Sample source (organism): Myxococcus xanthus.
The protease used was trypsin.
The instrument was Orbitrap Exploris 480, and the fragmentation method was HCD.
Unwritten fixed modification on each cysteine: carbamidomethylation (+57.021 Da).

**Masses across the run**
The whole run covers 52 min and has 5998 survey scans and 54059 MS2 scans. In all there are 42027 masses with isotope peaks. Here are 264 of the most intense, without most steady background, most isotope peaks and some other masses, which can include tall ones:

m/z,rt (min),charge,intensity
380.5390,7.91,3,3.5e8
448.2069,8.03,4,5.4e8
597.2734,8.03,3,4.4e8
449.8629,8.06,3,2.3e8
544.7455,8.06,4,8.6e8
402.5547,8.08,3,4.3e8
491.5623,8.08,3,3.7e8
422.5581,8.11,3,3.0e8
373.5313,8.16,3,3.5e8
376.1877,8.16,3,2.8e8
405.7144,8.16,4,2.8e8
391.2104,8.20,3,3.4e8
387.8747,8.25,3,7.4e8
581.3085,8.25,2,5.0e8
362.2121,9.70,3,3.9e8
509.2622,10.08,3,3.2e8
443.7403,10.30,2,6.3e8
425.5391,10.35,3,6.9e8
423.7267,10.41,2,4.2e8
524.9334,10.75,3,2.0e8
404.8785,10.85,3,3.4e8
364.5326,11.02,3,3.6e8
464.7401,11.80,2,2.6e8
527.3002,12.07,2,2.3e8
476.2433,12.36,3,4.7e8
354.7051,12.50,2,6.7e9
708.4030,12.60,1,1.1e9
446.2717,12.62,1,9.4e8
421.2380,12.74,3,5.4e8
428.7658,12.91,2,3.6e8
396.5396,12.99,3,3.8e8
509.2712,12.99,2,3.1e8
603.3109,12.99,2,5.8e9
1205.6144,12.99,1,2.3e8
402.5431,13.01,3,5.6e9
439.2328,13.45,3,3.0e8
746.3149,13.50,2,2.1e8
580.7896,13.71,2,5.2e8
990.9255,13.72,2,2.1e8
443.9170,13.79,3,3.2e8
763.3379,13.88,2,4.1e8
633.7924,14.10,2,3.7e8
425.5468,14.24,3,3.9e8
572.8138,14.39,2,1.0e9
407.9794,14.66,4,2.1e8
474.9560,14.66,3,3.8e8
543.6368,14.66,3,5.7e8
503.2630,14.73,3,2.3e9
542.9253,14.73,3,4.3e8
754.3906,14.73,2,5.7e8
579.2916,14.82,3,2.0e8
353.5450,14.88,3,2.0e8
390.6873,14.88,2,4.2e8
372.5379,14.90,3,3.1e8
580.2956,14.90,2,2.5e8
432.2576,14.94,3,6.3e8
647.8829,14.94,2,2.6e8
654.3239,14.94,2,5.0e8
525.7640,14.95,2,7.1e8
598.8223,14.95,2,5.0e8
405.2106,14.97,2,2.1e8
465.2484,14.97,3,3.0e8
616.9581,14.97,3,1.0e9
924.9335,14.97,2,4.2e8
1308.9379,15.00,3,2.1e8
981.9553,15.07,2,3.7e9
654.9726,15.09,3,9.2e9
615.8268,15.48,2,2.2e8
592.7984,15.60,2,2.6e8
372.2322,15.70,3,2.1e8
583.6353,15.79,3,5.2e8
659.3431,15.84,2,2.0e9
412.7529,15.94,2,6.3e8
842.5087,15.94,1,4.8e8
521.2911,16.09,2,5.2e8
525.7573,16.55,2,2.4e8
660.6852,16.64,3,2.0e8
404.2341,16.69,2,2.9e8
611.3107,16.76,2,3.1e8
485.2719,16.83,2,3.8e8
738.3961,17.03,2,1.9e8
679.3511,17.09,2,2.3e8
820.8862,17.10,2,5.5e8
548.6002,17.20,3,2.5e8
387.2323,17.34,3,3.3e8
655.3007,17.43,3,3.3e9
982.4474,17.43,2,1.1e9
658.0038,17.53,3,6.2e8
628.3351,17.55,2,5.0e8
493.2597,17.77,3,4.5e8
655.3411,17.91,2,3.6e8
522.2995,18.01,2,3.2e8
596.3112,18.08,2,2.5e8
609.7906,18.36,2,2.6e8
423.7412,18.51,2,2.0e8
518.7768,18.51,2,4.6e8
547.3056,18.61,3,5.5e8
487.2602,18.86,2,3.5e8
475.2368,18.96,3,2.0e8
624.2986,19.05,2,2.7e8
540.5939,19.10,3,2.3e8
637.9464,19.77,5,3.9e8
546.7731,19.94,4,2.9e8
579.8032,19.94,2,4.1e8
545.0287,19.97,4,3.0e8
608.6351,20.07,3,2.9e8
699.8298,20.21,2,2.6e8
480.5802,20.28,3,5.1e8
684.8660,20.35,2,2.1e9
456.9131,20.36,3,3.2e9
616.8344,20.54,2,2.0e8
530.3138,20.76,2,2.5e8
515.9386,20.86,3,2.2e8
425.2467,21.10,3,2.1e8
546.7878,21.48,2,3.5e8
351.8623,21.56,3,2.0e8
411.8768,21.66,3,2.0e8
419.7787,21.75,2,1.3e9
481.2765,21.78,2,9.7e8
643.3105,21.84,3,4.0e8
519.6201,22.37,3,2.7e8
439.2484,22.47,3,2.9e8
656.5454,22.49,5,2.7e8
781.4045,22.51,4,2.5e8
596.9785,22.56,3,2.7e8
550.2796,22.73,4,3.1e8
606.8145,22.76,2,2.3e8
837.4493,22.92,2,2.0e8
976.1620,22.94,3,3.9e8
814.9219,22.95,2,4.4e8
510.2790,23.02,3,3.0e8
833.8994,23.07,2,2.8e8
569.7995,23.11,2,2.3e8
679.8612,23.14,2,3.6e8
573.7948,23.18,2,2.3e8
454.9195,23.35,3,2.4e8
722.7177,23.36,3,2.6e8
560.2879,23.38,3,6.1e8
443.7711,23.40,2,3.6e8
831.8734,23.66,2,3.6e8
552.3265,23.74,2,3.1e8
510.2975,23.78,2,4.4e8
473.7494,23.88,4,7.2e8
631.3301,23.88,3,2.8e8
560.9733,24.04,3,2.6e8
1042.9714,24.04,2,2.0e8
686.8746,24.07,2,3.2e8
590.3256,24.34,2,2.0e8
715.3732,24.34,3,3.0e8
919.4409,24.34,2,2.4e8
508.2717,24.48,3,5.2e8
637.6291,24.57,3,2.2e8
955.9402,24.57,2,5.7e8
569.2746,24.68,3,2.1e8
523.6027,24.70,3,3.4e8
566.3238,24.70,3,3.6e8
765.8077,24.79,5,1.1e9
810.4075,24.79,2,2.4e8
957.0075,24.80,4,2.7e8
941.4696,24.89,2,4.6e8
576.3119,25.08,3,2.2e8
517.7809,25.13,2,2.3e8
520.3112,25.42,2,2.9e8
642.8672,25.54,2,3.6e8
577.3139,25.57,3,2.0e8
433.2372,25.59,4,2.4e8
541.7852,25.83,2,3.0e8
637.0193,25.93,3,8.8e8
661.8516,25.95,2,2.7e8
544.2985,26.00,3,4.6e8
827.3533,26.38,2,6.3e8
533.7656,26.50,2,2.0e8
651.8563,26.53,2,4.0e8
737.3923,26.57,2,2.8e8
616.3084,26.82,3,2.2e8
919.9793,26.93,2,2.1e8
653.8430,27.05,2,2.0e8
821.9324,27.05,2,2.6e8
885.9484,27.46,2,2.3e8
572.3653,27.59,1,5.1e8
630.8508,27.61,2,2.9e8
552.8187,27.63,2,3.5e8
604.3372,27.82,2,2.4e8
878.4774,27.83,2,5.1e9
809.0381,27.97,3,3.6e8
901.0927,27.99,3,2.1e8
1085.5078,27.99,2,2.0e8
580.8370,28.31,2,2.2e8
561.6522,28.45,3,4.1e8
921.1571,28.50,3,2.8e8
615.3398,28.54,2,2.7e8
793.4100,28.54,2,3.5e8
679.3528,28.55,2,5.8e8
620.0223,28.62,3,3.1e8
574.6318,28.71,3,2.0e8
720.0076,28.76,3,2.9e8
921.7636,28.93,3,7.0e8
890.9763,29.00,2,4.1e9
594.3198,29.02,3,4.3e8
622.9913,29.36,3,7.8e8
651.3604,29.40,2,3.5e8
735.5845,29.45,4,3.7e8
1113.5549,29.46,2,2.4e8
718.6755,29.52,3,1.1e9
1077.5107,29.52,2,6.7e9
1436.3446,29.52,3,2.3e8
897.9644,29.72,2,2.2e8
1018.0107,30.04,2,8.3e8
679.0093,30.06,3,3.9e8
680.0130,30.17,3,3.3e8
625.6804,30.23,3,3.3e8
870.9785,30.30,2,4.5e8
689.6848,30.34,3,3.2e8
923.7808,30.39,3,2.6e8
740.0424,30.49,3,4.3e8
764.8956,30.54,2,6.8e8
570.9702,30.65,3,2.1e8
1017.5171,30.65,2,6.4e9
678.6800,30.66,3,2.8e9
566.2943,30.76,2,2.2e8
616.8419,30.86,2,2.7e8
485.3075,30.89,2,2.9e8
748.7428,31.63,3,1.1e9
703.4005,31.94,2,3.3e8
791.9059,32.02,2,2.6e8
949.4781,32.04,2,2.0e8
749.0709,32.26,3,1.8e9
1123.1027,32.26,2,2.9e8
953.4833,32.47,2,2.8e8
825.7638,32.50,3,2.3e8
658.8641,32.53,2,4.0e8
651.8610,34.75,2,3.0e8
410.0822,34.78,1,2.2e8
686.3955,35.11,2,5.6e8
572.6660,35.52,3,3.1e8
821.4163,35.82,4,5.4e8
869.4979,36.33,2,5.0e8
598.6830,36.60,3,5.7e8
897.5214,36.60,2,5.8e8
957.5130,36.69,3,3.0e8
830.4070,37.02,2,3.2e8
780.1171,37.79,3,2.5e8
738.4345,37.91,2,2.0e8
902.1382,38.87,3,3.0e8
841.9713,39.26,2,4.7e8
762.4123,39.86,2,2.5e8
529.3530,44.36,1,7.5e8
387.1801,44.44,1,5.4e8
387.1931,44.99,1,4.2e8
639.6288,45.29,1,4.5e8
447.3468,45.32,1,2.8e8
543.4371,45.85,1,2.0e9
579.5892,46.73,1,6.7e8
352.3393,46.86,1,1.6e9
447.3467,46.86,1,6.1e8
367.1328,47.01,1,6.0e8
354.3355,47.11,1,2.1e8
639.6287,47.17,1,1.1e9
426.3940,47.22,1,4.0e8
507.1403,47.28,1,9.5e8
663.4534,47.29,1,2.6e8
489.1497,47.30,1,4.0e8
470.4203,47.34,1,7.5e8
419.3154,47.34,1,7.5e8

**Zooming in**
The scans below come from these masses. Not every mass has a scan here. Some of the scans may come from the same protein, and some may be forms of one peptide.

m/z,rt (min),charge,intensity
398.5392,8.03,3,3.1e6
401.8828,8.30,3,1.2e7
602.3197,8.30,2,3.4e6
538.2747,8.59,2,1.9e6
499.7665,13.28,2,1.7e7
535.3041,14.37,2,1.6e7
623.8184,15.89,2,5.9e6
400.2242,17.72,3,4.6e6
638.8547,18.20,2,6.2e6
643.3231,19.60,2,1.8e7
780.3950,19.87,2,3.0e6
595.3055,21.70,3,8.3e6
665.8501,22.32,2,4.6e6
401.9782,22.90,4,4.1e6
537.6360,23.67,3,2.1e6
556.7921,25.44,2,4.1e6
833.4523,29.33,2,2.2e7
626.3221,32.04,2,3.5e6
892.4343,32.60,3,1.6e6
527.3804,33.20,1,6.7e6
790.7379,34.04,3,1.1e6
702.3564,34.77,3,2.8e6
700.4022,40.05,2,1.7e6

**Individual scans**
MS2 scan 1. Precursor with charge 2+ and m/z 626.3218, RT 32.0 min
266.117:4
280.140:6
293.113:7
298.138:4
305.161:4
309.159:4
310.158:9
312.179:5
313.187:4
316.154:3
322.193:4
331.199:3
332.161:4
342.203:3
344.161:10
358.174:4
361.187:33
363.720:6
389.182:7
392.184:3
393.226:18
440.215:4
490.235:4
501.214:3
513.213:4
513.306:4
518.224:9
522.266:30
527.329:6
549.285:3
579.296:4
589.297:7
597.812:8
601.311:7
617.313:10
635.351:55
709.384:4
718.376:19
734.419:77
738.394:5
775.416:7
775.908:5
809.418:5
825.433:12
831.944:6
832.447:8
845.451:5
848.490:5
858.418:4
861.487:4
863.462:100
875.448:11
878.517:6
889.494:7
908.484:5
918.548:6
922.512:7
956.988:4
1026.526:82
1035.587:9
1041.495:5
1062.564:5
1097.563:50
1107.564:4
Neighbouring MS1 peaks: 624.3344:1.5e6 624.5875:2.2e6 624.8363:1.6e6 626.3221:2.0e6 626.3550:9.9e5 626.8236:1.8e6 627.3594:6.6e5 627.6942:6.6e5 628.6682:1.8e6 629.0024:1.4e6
Fragment matches:
internal YE	293.113
y2-NH3	305.161
internal PAY	332.161
internal EVL	342.203
a4	361.187
b4	389.182
internal YEV	392.184
y3	393.226
b5	518.224
y4	522.266
y9 2+	549.285
y10-NH3 2+	589.297
y10 2+	597.812
precursor-H2O 2+	617.313
y5	635.351
y6	734.419
y7-H2O	845.451
y7	863.462
y8	1026.526
y9	1097.563
Possible peptides:
1. GPAYEVLEAFR (99%)
From: Kinesin-related protein (Q84F96)

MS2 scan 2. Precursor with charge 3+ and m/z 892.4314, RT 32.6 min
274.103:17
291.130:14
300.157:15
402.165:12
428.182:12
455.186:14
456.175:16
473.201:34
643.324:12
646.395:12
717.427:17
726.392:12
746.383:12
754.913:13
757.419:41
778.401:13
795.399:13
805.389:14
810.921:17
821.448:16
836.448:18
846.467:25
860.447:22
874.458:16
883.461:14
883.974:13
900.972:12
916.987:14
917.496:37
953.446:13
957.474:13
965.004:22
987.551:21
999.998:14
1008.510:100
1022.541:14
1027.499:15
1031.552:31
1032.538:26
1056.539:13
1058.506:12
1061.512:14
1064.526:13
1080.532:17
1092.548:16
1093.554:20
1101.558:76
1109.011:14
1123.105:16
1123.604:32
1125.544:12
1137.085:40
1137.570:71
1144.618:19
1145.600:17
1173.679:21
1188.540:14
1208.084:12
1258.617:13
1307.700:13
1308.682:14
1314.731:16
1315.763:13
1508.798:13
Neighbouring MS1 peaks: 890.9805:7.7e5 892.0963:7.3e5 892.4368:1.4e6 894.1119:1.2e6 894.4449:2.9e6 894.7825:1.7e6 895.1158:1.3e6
Fragment matches:
b3	274.103
b4	402.165
b5-H2O	455.186
b5-NH3	456.175
b5	473.201
y6	646.395
y7	717.427
y14 2+	726.392
y15 2+	754.913
y16 2+	836.448
y8	846.467
y9	917.496
y18 2+	965.004
y19-NH3 2+	999.998
y19 2+	1008.510
y10	1031.552
y20-H2O 2+	1092.548
y20 2+	1101.558
y21 2+	1137.085
y11	1144.618
y23 2+	1258.617
y13	1314.731
y15	1508.798
Possible peptides:
1. SADQAWSEQYGHGLLNAEASLASLR as its M+1 isotope (99%)
From: Peptidase, S8A (Subtilisin) subfamily (MXAN_3285, Q1D789)

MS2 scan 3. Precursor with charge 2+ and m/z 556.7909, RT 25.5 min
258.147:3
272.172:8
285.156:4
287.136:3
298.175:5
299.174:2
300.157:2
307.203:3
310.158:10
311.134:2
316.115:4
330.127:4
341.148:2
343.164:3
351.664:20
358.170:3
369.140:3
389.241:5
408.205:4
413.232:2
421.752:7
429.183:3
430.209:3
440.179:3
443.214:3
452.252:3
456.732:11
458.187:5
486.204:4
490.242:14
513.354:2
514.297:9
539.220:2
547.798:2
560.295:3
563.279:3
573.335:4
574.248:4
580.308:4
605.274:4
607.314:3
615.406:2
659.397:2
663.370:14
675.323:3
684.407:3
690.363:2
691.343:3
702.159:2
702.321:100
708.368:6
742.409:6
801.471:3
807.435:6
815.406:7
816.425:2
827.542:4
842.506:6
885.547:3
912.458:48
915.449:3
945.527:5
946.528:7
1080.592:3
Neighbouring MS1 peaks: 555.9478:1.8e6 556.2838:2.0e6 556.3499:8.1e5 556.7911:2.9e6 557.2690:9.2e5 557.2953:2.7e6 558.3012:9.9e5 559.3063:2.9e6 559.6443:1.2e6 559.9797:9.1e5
Fragment matches:
y2-NH3	287.136
b3	298.175
y5 2+	351.664
y6 2+	408.205
y7 2+	456.732
y3	490.242
y4	605.274
y5	702.321
y6	815.406
y7	912.458
Possible peptides:
1. SLPLPDWER (99%)
From: Peptidase, S8A (Subtilisin) subfamily (MXAN_3285, Q1D789)

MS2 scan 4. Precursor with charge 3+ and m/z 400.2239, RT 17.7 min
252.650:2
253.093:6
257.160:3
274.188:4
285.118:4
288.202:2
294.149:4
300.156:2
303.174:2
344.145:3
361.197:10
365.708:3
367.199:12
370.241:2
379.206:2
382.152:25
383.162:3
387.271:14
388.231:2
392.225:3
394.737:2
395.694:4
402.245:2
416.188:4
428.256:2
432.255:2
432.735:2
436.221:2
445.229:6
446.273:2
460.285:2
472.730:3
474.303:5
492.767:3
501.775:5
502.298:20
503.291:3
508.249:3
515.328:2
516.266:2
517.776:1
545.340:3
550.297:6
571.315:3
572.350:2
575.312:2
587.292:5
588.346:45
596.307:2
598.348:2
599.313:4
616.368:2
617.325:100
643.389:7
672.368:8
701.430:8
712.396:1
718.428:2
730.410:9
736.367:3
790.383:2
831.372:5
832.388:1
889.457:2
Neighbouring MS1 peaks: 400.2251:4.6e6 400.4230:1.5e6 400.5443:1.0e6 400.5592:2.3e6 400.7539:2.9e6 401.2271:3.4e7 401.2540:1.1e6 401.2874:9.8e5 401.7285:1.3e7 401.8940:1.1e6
Fragment matches:
y2	285.118
y10 3+	367.199
y7 2+	395.694
y8-H2O 2+	436.221
y8 2+	445.229
y9-H2O 2+	492.767
y9 2+	501.775
y10 2+	550.297
y5	596.307
y7	790.383
y8	889.457
Possible peptides:
1. VPLVGHTIPHE (85%)
From: Small ribosomal subunit protein uS5 (rpsE, Q1D758)

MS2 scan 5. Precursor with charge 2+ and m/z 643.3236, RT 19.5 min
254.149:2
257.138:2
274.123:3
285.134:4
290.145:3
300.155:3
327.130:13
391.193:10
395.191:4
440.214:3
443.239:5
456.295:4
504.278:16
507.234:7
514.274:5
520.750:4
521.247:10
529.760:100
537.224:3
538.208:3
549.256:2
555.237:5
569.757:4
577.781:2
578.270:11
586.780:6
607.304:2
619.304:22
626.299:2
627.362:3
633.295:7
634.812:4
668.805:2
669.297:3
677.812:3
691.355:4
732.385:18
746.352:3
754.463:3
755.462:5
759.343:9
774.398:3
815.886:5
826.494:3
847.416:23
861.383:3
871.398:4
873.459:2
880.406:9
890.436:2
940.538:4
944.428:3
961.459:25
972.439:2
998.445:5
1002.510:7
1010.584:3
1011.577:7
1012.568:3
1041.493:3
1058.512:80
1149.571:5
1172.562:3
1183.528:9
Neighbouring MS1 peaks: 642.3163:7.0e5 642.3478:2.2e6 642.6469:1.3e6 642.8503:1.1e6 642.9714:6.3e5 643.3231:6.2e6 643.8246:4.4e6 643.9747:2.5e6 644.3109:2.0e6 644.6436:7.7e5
Fragment matches:
y2	290.145
internal PND	327.130
y3	391.193
internal PNDL	440.214
y4	504.278
y9-H2O 2+	520.750
y9-NH3 2+	521.247
y9 2+	529.760
internal PNDLD	555.237
y10-H2O 2+	577.781
y10-NH3 2+	578.270
y10 2+	586.780
y5	619.304
precursor-NH3 2+	634.812
y6	732.385
y7	847.416
y8-NH3	944.428
y8	961.459
y9-NH3	1041.493
y9	1058.512
y10	1172.562
Possible peptides:
1. INPNDLDLTDR (99%)
From: Small ribosomal subunit protein uS5 (rpsE, Q1D758)

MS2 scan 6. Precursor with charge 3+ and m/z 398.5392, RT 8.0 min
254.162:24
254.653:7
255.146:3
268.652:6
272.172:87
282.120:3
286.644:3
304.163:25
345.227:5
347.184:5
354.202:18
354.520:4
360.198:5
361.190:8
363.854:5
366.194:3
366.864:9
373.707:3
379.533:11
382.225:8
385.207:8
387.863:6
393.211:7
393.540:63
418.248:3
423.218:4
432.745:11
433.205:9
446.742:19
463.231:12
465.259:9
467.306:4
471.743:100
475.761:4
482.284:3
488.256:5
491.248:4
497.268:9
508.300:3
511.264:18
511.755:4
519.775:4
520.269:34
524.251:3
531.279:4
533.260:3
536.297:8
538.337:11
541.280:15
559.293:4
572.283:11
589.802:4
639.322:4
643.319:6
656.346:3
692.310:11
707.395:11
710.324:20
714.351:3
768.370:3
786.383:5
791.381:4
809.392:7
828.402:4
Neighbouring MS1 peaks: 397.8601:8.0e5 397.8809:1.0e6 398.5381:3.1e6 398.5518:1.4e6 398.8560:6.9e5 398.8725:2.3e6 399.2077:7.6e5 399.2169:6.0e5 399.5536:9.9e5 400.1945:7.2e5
Fragment matches:
y5-NH3 2+	268.652
y3	345.227
y7 2+	354.202
y8 2+	418.248
y4-NH3	465.259
y9 2+	475.761
y4	482.284
y10-H2O 2+	531.279
y5-NH3	536.297
y7	707.395
Possible peptides:
1. NEDKPGAHVAR (65%)
From: Acyl-CoA dehydrogenase (MXAN_7311, Q1CVZ9), if the peptide is right

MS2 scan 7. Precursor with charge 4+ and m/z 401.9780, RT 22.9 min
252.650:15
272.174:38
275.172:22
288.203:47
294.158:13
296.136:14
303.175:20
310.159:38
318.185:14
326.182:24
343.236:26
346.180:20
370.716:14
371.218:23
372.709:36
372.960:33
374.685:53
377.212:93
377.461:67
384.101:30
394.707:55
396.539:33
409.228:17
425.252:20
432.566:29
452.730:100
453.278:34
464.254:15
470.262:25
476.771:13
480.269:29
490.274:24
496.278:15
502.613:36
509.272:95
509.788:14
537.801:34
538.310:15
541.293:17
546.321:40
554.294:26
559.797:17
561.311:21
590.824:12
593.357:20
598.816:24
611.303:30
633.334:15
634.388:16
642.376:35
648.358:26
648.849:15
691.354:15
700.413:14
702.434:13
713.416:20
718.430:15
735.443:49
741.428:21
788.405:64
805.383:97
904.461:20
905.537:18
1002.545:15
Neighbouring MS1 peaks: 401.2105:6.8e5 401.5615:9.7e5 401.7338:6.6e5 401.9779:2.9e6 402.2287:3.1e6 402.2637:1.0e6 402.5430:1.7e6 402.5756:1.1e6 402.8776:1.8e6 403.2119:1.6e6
Relative to scan 4, this peptide measures about 406.23 Da heavier. Shifted by that mass, divided by the ion's charge: that scan's y2 to 691.354 (y6 here), y5 to 1002.545 (y9 here), y7 2+ to 598.816 (y11 2+ here), y10 3+ to 502.613 (y14 3+ here).
Fragment matches:
internal VGH	294.158
internal GHT	296.136
y3	326.182
y6 2+	346.180
y14 4+	377.212
y14 4+ isotope	377.461
y7 2+	394.707
y4	425.252
y12 3+	432.566
y13 3+	470.262
y14 3+	502.613
y5	554.294
b11 2+	590.824
y11 2+	598.816
internal PHEVLG	633.334
y6	691.354
y7	788.405
y9	1002.545
Possible peptides:
1. VPLVGHTIPHEVLGH (99%)
From: Small ribosomal subunit protein uS5 (rpsE, Q1D758)

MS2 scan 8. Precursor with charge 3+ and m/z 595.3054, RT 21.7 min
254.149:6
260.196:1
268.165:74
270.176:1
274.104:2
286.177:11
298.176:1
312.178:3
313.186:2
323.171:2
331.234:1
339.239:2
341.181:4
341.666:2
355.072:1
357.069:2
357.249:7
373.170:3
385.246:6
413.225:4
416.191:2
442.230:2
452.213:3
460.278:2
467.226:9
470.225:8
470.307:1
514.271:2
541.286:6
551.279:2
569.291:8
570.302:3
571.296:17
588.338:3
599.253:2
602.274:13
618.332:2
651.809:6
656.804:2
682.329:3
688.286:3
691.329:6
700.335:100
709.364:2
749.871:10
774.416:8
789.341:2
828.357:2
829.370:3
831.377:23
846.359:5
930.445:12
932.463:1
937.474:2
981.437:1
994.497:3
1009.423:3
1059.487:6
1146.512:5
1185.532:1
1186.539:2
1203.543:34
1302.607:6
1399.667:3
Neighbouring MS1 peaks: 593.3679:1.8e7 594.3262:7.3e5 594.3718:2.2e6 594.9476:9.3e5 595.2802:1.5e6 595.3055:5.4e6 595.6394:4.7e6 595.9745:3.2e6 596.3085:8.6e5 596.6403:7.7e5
Fragment matches:
internal PVG	254.149
b3-H2O	268.165
internal GSE	274.104
b3	286.177
y2	312.178
internal PVGS	341.181
y6-H2O 2+	341.666
a4	357.249
internal VGSE	373.170
b4	385.246
y3	413.225
y7 2+	416.191
internal PVGSE	470.225
y4	514.271
internal PVGSEV	569.291
y5	571.296
y11 2+	602.274
y12 2+	651.809
y6-H2O	682.329
y13-H2O 2+	691.329
y6	700.335
y14 2+	749.871
y7	831.377
y8	930.445
y9	1059.487
y10	1146.512
y11-H2O	1185.532
y11-H2O isotope	1186.539
y11	1203.543
y12	1302.607
y13	1399.667
Possible peptides:
1. ATLVPVGSEVMEGTTHR (99%)
From: Alpha/beta hydrolase (BHS09_16080, A0AAE6FZV0)

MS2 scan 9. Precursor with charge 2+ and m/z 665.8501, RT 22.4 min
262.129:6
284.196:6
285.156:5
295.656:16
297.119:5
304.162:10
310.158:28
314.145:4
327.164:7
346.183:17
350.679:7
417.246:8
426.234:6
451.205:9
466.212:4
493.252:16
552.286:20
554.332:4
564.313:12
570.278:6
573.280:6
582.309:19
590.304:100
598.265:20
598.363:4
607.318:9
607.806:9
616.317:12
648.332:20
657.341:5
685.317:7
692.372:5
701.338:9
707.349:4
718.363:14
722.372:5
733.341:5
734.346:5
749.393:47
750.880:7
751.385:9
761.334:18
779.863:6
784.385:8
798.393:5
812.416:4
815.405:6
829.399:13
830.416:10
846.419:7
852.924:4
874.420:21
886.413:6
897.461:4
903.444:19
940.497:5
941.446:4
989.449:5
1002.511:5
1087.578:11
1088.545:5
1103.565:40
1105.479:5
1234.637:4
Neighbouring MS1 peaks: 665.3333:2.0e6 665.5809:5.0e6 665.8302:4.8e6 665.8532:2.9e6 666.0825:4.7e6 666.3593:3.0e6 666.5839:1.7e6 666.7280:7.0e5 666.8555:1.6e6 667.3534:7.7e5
Fragment matches:
y2	304.162
y3	417.246
y7 2+	552.286
y4	564.313
b8-NH3 2+	570.278
b3	582.309
y8-NH3 2+	607.806
y8 2+	616.317
precursor-NH3 2+	657.341
y5	692.372
y6	749.393
y7	1103.565
Possible peptides:
1. VQK[+226.0776]GQFLER (90%)
From: Alpha/beta hydrolase (BHS09_16080, A0AAE6FZV0)

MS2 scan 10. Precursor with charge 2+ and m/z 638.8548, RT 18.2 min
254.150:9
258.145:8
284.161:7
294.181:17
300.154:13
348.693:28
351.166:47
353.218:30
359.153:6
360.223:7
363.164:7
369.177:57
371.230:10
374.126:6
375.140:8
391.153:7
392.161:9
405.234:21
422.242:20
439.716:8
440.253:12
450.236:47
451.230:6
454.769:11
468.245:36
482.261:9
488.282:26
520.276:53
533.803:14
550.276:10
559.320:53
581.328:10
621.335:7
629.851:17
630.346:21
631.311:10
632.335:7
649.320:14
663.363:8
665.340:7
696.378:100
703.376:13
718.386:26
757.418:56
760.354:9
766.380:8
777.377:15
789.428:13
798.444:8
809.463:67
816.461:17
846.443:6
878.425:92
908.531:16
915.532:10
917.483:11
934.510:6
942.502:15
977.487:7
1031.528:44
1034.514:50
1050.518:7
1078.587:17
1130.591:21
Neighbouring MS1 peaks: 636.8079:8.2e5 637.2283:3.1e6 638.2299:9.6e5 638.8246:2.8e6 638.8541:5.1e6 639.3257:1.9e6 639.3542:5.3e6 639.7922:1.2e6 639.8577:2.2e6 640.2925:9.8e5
Fragment matches:
internal VGT	258.145
y7 2+	348.693
b4-H2O	351.166
y3	360.223
b4	369.177
internal GTVI	371.230
y8 2+	405.234
a5	440.253
b5-H2O	450.236
y9 2+	454.769
b5	468.245
y5	488.282
y11 2+	533.803
y6	559.320
b6	581.328
precursor-H2O 2+	629.851
precursor-NH3 2+	630.346
y7	696.378
b7	718.386
b8	789.428
y8	809.463
b9	846.443
y9	908.531
b10	917.483
b11	1031.528
b12	1130.591
Possible peptides:
1. [-17.0265]-QVGTVIHAGANVK (99%)
From: Large ribosomal subunit protein bL27 (rpmA, Q1DC96)
Another precursor seems to contribute: ELGVTQEPEFK [z=2] - y2 294.181, b3 300.154, y4 520.276, y5 649.320, y6 777.377, y7 878.425, y8 977.487, y9 1034.514

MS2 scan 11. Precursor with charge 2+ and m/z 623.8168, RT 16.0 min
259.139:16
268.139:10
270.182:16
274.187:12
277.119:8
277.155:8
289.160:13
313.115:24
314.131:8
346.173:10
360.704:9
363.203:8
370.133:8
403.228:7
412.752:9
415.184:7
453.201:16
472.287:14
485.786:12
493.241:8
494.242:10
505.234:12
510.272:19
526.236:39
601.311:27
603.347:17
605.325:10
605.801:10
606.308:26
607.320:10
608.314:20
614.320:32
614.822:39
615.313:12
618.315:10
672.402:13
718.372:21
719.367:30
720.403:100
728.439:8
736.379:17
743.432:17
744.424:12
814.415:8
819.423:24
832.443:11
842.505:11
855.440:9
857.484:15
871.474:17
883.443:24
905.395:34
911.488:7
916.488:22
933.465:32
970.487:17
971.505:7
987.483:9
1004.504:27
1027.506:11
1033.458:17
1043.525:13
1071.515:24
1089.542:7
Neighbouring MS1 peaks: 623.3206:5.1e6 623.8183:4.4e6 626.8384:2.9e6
Fragment matches:
y2	274.187
y3	403.228
y9-NH3 2+	494.242
y5	603.347
precursor-H2O 2+	614.822
precursor-NH3 2+	615.313
y6	718.372
y7	819.423
y8	933.465
y9-NH3	987.483
y9	1004.504
Possible peptides:
1. ELANTDSLEVR (99%)
From: Acyl-CoA dehydrogenase (MXAN_7311, Q1CVZ9)

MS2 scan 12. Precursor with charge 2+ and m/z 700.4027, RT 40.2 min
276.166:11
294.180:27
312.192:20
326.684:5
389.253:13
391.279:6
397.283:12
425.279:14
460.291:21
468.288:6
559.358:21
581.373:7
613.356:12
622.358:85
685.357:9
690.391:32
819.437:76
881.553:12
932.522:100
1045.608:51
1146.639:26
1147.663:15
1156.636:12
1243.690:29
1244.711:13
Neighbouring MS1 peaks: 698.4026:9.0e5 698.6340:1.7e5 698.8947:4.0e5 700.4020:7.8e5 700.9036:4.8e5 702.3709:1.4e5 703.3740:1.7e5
Fragment matches:
y2	276.166
internal PTI-H2O	294.180
internal PTI	312.192
y3	389.253
internal PTIL	425.279
y4	460.291
b5	468.288
y5	559.358
b6	581.373
y11-H2O 2+	613.356
y11 2+	622.358
internal PTILEM	685.357
y6	690.391
y7	819.437
y8	932.522
y9	1045.608
y10	1146.639
y11	1243.690
Possible peptides:
1. GVPTILEMVALTR (99%)
From: Acyl-CoA dehydrogenase (MXAN_7311, Q1CVZ9)

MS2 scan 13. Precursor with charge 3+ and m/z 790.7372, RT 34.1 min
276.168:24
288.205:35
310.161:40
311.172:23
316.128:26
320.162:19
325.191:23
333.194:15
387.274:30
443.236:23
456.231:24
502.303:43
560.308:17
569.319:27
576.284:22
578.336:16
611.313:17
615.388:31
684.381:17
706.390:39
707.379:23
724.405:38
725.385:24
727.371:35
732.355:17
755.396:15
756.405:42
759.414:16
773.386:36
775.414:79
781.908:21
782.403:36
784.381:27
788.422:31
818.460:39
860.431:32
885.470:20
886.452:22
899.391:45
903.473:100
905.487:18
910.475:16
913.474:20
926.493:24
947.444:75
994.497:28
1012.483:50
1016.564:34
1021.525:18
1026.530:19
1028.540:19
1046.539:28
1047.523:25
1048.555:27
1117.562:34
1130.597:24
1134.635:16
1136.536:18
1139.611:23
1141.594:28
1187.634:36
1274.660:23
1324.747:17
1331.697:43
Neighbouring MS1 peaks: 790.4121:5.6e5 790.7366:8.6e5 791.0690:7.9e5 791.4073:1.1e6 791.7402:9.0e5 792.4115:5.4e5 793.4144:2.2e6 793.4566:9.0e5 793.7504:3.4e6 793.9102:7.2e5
Fragment matches:
y2	288.205
internal GSGN	316.128
internal PLN	325.191
y3	387.274
y7-H2O 2+	443.236
y4	502.303
b6	611.313
y5	615.388
b7-H2O	706.390
b7-NH3	707.379
b7	724.405
y6	775.414
y7-H2O	885.470
y7-NH3	886.452
y7	903.473
b8	910.475
y8	1016.564
b9-H2O	1021.525
y18-H2O 2+	1028.540
y9	1130.597
y10	1187.634
y11	1274.660
y12	1331.697
Possible peptides:
1. QAPLNSIWEGSGNIQCLDVLR (99%)
From: Acyl-CoA dehydrogenase (MXAN_7311, Q1CVZ9)

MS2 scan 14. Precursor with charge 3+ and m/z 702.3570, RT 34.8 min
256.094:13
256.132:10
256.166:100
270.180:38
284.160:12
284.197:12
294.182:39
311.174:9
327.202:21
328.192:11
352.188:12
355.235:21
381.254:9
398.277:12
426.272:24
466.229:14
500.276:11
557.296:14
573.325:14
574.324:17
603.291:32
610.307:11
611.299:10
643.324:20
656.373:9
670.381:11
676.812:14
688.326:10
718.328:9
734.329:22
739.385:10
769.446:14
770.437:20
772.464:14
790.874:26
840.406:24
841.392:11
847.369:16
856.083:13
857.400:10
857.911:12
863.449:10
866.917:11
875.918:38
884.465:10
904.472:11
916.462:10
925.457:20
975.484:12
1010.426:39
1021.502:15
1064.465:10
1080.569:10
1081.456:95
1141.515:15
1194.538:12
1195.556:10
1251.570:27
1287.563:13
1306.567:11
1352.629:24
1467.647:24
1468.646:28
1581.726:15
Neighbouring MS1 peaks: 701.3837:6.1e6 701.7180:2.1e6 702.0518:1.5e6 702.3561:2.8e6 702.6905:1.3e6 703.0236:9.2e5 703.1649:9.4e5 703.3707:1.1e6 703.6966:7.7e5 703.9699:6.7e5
Fragment matches:
b3	256.166
internal VVA	270.180
internal AVL	284.197
y2	294.182
b4	355.235
a5	398.277
b5	426.272
y4	466.229
y5	603.291
y12 2+	676.812
y6	718.328
y13 2+	734.329
y14 2+	790.874
y15 2+	840.406
y7	847.369
y16-H2O 2+	866.917
y16 2+	875.918
y17-H2O 2+	916.462
y17 2+	925.457
y8	1010.426
y9	1081.456
y10	1194.538
y11	1251.570
y12	1352.629
y13	1467.647
y13 isotope	1468.646
Possible peptides:
1. GVVVAVLDTGIAYEDHGDFK (99%)
From: Peptidase, S8A (Subtilisin) subfamily (MXAN_3285, Q1D789)

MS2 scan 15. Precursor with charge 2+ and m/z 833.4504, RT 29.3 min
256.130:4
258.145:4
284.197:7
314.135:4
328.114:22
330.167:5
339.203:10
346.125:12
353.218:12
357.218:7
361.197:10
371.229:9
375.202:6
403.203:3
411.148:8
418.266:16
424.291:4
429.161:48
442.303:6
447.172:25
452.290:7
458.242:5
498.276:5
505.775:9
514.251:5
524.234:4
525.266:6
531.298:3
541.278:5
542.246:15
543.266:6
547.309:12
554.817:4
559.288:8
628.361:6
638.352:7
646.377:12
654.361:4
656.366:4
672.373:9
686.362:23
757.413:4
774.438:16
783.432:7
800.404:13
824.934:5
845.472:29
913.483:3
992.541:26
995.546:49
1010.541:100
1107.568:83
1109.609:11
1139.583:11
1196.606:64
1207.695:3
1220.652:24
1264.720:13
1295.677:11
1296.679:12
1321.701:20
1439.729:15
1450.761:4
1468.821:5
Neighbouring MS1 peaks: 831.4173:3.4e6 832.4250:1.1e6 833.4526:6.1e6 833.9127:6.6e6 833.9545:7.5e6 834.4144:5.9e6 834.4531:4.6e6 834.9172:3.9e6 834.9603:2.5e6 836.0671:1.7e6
Fragment matches:
internal LGS	258.145
b3	284.197
b4-H2O	353.218
y2	361.197
b4	371.229
b5-H2O	452.290
y8 2+	505.775
b7-H2O	638.352
b7	656.366
y5	686.362
y6	800.404
precursor-NH3 2+	824.934
y7	913.483
y8	1010.541
y9	1139.583
y10	1196.606
y11	1295.677
y11 isotope	1296.679
y13	1439.729
Possible peptides:
1. LLGSVGEPINPEVWR (99%)
From: Acetyl-coenzyme A synthetase (acsA, Q1D030)
Another precursor seems to contribute: DTETIDFAQVESLAK [z=2] - b3 346.125, y4 418.266, b4 447.172, y5 547.309, y6 646.377, y7 774.438, y8 845.472, y9 992.541, y10 1107.568, y11 1220.652, y12 1321.701

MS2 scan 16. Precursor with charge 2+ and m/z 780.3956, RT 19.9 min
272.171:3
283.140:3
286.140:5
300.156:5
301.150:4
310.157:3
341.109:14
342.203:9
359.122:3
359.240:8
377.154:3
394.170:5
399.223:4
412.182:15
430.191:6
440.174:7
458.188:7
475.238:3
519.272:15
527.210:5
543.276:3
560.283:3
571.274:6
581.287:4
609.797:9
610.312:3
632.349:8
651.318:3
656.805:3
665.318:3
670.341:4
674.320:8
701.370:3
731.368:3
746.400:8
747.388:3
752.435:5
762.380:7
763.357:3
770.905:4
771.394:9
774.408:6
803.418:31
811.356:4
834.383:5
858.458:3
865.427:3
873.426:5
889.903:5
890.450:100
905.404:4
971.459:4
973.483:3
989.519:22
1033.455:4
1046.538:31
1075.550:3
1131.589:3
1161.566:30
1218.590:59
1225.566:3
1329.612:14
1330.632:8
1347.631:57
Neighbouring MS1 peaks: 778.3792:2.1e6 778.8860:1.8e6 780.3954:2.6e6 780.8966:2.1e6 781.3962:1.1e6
Fragment matches:
internal IEG	300.156
internal GVSG	301.150
b3	342.203
internal EGN[+0.9840]G	359.122
y3	359.240
b4	399.223
y4	519.272
a6	543.276
b6	571.274
y11 2+	581.287
y12 2+	609.797
y5	632.349
y13-H2O 2+	665.318
b7	670.341
y13 2+	674.320
y6	746.400
precursor-H2O 2+	771.394
y7	803.418
y8-NH3	873.426
y8	890.450
y9	989.519
y10	1046.538
y11	1161.566
y12	1218.590
y13-H2O	1329.612
y13	1347.631
Possible peptides:
1. VIEGN[+0.9840]GVSGNLCLAR (99%)
From: Acetyl-coenzyme A synthetase (acsA, Q1D030)

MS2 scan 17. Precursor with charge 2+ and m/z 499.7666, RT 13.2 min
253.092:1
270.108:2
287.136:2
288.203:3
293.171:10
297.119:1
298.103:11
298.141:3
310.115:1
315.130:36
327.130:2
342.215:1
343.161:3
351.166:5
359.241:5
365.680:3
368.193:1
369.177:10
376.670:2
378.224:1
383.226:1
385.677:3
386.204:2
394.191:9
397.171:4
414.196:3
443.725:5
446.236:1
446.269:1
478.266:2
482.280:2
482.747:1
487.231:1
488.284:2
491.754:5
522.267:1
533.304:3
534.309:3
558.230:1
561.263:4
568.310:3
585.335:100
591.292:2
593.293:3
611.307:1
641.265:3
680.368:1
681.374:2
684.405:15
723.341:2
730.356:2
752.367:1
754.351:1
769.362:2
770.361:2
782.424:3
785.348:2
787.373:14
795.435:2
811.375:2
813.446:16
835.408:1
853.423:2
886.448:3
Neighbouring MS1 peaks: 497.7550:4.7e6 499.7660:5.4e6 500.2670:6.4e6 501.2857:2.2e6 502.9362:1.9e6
Fragment matches:
a3	287.136
y2	288.203
y5 2+	293.171
b3-H2O	297.119
b3-NH3	298.103
internal PEA	298.141
b3	315.130
y3-NH3	342.215
internal NEV	343.161
y3	359.241
a4	386.204
b4-NH3	397.171
b4	414.196
y4	488.284
y5-NH3	568.310
y5	585.335
y6	684.405
y7-H2O	795.435
y7	813.446
Possible peptides:
1. ANEVPEAIR (99%)
From: Small ribosomal subunit protein uS5 (rpsE, Q1D758)

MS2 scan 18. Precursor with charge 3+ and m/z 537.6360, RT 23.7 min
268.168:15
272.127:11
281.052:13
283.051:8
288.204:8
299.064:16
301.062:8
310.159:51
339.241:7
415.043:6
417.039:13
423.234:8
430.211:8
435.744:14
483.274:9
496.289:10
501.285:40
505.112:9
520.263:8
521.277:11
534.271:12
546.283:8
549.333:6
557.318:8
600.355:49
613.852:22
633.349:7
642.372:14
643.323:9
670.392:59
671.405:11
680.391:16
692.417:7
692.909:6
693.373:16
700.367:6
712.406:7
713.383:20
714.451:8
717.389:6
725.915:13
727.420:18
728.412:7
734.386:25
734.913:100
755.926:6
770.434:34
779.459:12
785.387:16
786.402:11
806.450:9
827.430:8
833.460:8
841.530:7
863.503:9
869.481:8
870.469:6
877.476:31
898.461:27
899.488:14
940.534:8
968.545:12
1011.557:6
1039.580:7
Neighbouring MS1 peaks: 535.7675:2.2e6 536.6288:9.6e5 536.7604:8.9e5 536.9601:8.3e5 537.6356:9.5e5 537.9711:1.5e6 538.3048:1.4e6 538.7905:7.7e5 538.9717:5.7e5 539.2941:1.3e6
Fragment matches:
b3	272.127
y2-H2O	483.274
y2	501.285
y7 2+	549.333
y3	600.355
y8 2+	613.852
y9 2+	670.392
y10-H2O 2+	725.915
y10 2+	734.913
y11 2+	770.434
b7	785.387
a8	870.469
b8	898.461
b9	1011.557
Possible peptides:
1. AAELERDLIVK[+226.0776]K (80%)
2. AAELERDLIVKK[+226.0776] (10%)
From: Fis family transcriptional regulator (BHS09_17500, A0AAE6KSX1)

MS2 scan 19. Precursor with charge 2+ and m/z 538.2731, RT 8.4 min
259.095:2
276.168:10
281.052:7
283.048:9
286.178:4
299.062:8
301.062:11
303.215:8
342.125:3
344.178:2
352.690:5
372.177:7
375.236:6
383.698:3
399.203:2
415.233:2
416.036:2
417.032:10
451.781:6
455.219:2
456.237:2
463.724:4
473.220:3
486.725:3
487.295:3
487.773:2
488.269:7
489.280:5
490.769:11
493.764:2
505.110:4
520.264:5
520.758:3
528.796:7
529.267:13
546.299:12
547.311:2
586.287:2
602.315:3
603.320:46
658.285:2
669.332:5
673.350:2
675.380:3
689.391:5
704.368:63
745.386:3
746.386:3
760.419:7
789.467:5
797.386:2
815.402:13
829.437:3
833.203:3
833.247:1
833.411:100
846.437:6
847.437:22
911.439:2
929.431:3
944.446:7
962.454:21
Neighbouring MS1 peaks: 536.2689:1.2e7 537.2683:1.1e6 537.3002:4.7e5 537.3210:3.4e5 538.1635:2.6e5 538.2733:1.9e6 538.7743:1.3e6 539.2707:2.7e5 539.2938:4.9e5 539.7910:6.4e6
Fragment matches:
internal EE	259.095
y2	276.168
a3	344.178
y7 2+	352.690
b3	372.177
y3	375.236
b4-H2O	455.219
b4	473.220
y4	489.280
precursor-H2O 2+	529.267
y5	546.299
y6	603.320
y7	704.368
y8-H2O	815.402
y8	833.411
y9-H2O	944.446
y9	962.454
Possible peptides:
1. LEETGGNVTR (99%)
From: Fis family transcriptional regulator (BHS09_17500, A0AAE6KSX1)

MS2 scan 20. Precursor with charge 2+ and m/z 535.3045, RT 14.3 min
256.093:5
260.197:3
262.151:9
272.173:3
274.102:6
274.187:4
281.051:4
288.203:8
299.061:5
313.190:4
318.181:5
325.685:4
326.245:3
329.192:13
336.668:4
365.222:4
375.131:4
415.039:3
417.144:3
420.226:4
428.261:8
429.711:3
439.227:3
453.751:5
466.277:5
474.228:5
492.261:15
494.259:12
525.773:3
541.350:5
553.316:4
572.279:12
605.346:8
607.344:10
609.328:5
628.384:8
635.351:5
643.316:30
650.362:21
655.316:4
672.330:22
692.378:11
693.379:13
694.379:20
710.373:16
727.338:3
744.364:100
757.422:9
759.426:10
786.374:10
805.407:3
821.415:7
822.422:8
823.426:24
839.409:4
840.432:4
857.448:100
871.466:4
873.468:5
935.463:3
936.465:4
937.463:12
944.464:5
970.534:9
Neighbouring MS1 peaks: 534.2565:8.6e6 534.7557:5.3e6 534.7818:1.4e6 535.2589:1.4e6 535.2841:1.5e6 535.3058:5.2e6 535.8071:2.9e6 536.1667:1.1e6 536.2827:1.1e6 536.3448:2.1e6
Fragment matches:
y2	272.173
b3	326.245
y3	329.192
y8-H2O 2+	420.226
y5	572.279
y6	643.316
y7-NH3	727.338
y7	744.364
y8	857.448
y9	970.534
Possible peptides:
1. VLITANEGPR (99%)
From: Acetyl-coenzyme A synthetase (acsA, Q1D030)
Another precursor seems to contribute: MNESIAM[+15.9949]VR [z=2] - y2 274.187, b3 375.131, y4 492.261, y5 605.346, y6 692.378, y7 821.415, y8 935.463

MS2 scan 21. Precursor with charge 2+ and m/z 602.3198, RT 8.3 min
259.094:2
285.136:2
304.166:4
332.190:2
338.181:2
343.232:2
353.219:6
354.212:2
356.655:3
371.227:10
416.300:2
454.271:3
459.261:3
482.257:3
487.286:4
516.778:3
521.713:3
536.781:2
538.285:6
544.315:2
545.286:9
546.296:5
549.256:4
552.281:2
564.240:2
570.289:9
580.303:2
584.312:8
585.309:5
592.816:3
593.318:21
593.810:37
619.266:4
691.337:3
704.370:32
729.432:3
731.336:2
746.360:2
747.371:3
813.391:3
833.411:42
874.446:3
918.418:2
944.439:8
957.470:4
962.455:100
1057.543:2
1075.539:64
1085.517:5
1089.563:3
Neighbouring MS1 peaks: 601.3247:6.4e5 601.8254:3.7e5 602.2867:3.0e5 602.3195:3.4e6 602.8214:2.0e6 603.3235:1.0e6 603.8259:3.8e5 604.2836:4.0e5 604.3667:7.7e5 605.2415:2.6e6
Compared with scan 19, this peptide measures about 128.09 Da heavier. The peaks in common include scan 19's y5, y7, y8 and y9.
Fragment matches:
internal EE	259.094
a3	343.232
b3-H2O	353.219
b3	371.227
b4-H2O	482.257
y5	546.296
y6-H2O	585.309
precursor-H2O 2+	593.318
precursor-NH3 2+	593.810
y7	704.370
y8	833.411
y9-H2O	944.439
y9	962.455
y10	1075.539
Possible peptides:
1. KLEETGGNVTR (99%)
From: Fis family transcriptional regulator (BHS09_17500, A0AAE6KSX1)

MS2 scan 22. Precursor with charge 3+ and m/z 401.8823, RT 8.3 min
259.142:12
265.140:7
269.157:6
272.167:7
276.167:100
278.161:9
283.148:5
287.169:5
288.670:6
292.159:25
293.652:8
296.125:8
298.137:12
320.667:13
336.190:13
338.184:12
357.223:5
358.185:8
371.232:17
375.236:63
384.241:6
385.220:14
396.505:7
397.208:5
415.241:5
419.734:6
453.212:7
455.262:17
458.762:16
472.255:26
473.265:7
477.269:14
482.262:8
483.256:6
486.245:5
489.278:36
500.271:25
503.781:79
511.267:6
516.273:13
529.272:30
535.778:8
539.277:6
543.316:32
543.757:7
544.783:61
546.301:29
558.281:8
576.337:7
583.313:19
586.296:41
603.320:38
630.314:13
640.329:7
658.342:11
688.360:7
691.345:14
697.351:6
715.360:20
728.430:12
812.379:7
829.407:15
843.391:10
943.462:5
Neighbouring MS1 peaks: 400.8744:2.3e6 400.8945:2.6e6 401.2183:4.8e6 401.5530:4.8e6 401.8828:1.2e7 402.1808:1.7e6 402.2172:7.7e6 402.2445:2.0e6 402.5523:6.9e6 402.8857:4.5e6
Relative to scan 19, this peptide measures about 128.09 Da heavier. Recurring here: that scan's y2, y3, y4, y5 and y6. Shifted by that mass: that scan's b3 to 500.271 (b4 here).
Fragment matches:
y2-NH3	259.142
y5-NH3 2+	265.140
y2	276.167
b5-H2O 2+	292.159
y6-NH3 2+	293.652
b6-H2O 2+	320.667
y3-H2O	357.223
b7 2+	358.185
b3	371.232
y3	375.236
y4-NH3	472.255
b4-H2O	482.262
y4	489.278
b4	500.271
y5-NH3	529.272
y5	546.301
b5-H2O	583.313
y6-NH3	586.296
y6	603.320
b6-H2O	640.329
b6	658.342
b7-H2O	697.351
b7	715.360
b8-NH3	812.379
b8	829.407
Possible peptides:
1. KLEETGGNVTR (99%)
From: Fis family transcriptional regulator (BHS09_17500, A0AAE6KSX1)

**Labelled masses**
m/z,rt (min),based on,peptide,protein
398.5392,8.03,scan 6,NEDKPGAHVAR (uncertain),"Acyl-CoA dehydrogenase (Q1CVZ9), if the peptide is right"
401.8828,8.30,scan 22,KLEETGGNVTR,Fis family transcriptional regulator (A0AAE6KSX1)
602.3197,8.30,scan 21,KLEETGGNVTR,Fis family transcriptional regulator (A0AAE6KSX1)
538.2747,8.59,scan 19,LEETGGNVTR,Fis family transcriptional regulator (A0AAE6KSX1)
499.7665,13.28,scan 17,ANEVPEAIR,rpsE
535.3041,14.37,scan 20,VLITANEGPR,acsA
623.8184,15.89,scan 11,ELANTDSLEVR,Acyl-CoA dehydrogenase (Q1CVZ9)
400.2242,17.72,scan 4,VPLVGHTIPHE,rpsE
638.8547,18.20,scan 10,[-17.0265]-QVGTVIHAGANVK,rpmA
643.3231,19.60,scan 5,INPNDLDLTDR,rpsE
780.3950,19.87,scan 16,VIEGN[+0.9840]GVSGNLCLAR,acsA
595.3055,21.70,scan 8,ATLVPVGSEVMEGTTHR,Alpha/beta hydrolase (A0AAE6FZV0)
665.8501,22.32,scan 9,VQK[+226.0776]GQFLER,Alpha/beta hydrolase (A0AAE6FZV0)
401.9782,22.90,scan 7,VPLVGHTIPHEVLGH,rpsE
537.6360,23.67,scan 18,AAELERDLIVK[+226.0776]K (site uncertain),Fis family transcriptional regulator (A0AAE6KSX1)
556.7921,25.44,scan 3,SLPLPDWER,"Peptidase, S8A (Subtilisin) subfamily (Q1D789)"
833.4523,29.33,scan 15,LLGSVGEPINPEVWR,acsA
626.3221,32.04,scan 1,GPAYEVLEAFR,Kinesin-related protein (Q84F96)
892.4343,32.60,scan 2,SADQAWSEQYGHGLLNAEASLASLR as its M+1 isotope,"Peptidase, S8A (Subtilisin) subfamily (Q1D789)"
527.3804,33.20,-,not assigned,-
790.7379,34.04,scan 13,QAPLNSIWEGSGNIQCLDVLR,Acyl-CoA dehydrogenase (Q1CVZ9)
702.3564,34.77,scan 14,GVVVAVLDTGIAYEDHGDFK,"Peptidase, S8A (Subtilisin) subfamily (Q1D789)"
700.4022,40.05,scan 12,GVPTILEMVALTR,Acyl-CoA dehydrogenase (Q1CVZ9)

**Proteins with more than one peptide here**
- Scans 2, 3 and 14: 3 peptides of Peptidase, S8A (Subtilisin) subfamily (MXAN_3285, Q1D789). These scans cover residues 149-168, 400-424 and 498-506 of its 597 residues.
- Scans 4, 5, 7 and 17: 4 peptides of Small ribosomal subunit protein uS5 (rpsE, Q1D758). These scans cover residues 5-15, 54-62 and 75-89 of its 173 residues.
- Scans 8 and 9: 2 peptides of Alpha/beta hydrolase (BHS09_16080, A0AAE6FZV0). These scans cover residues 2-27 of its 210 residues.
- Scans 11, 12 and 13: 3 peptides of Acyl-CoA dehydrogenase (MXAN_7311, Q1CVZ9). These scans cover residues 297-309, 428-448 and 484-494 of its 558 residues. Scan 6 may belong here too.
- Scans 15, 16 and 20: 3 peptides of Acetyl-coenzyme A synthetase (acsA, Q1D030). These scans cover residues 183-192, 381-395 and 454-468 of its 654 residues.
- Scans 18, 19, 21 and 22: 3 peptides of Fis family transcriptional regulator (BHS09_17500, A0AAE6KSX1). These scans cover residues 418-439 of its 474 residues.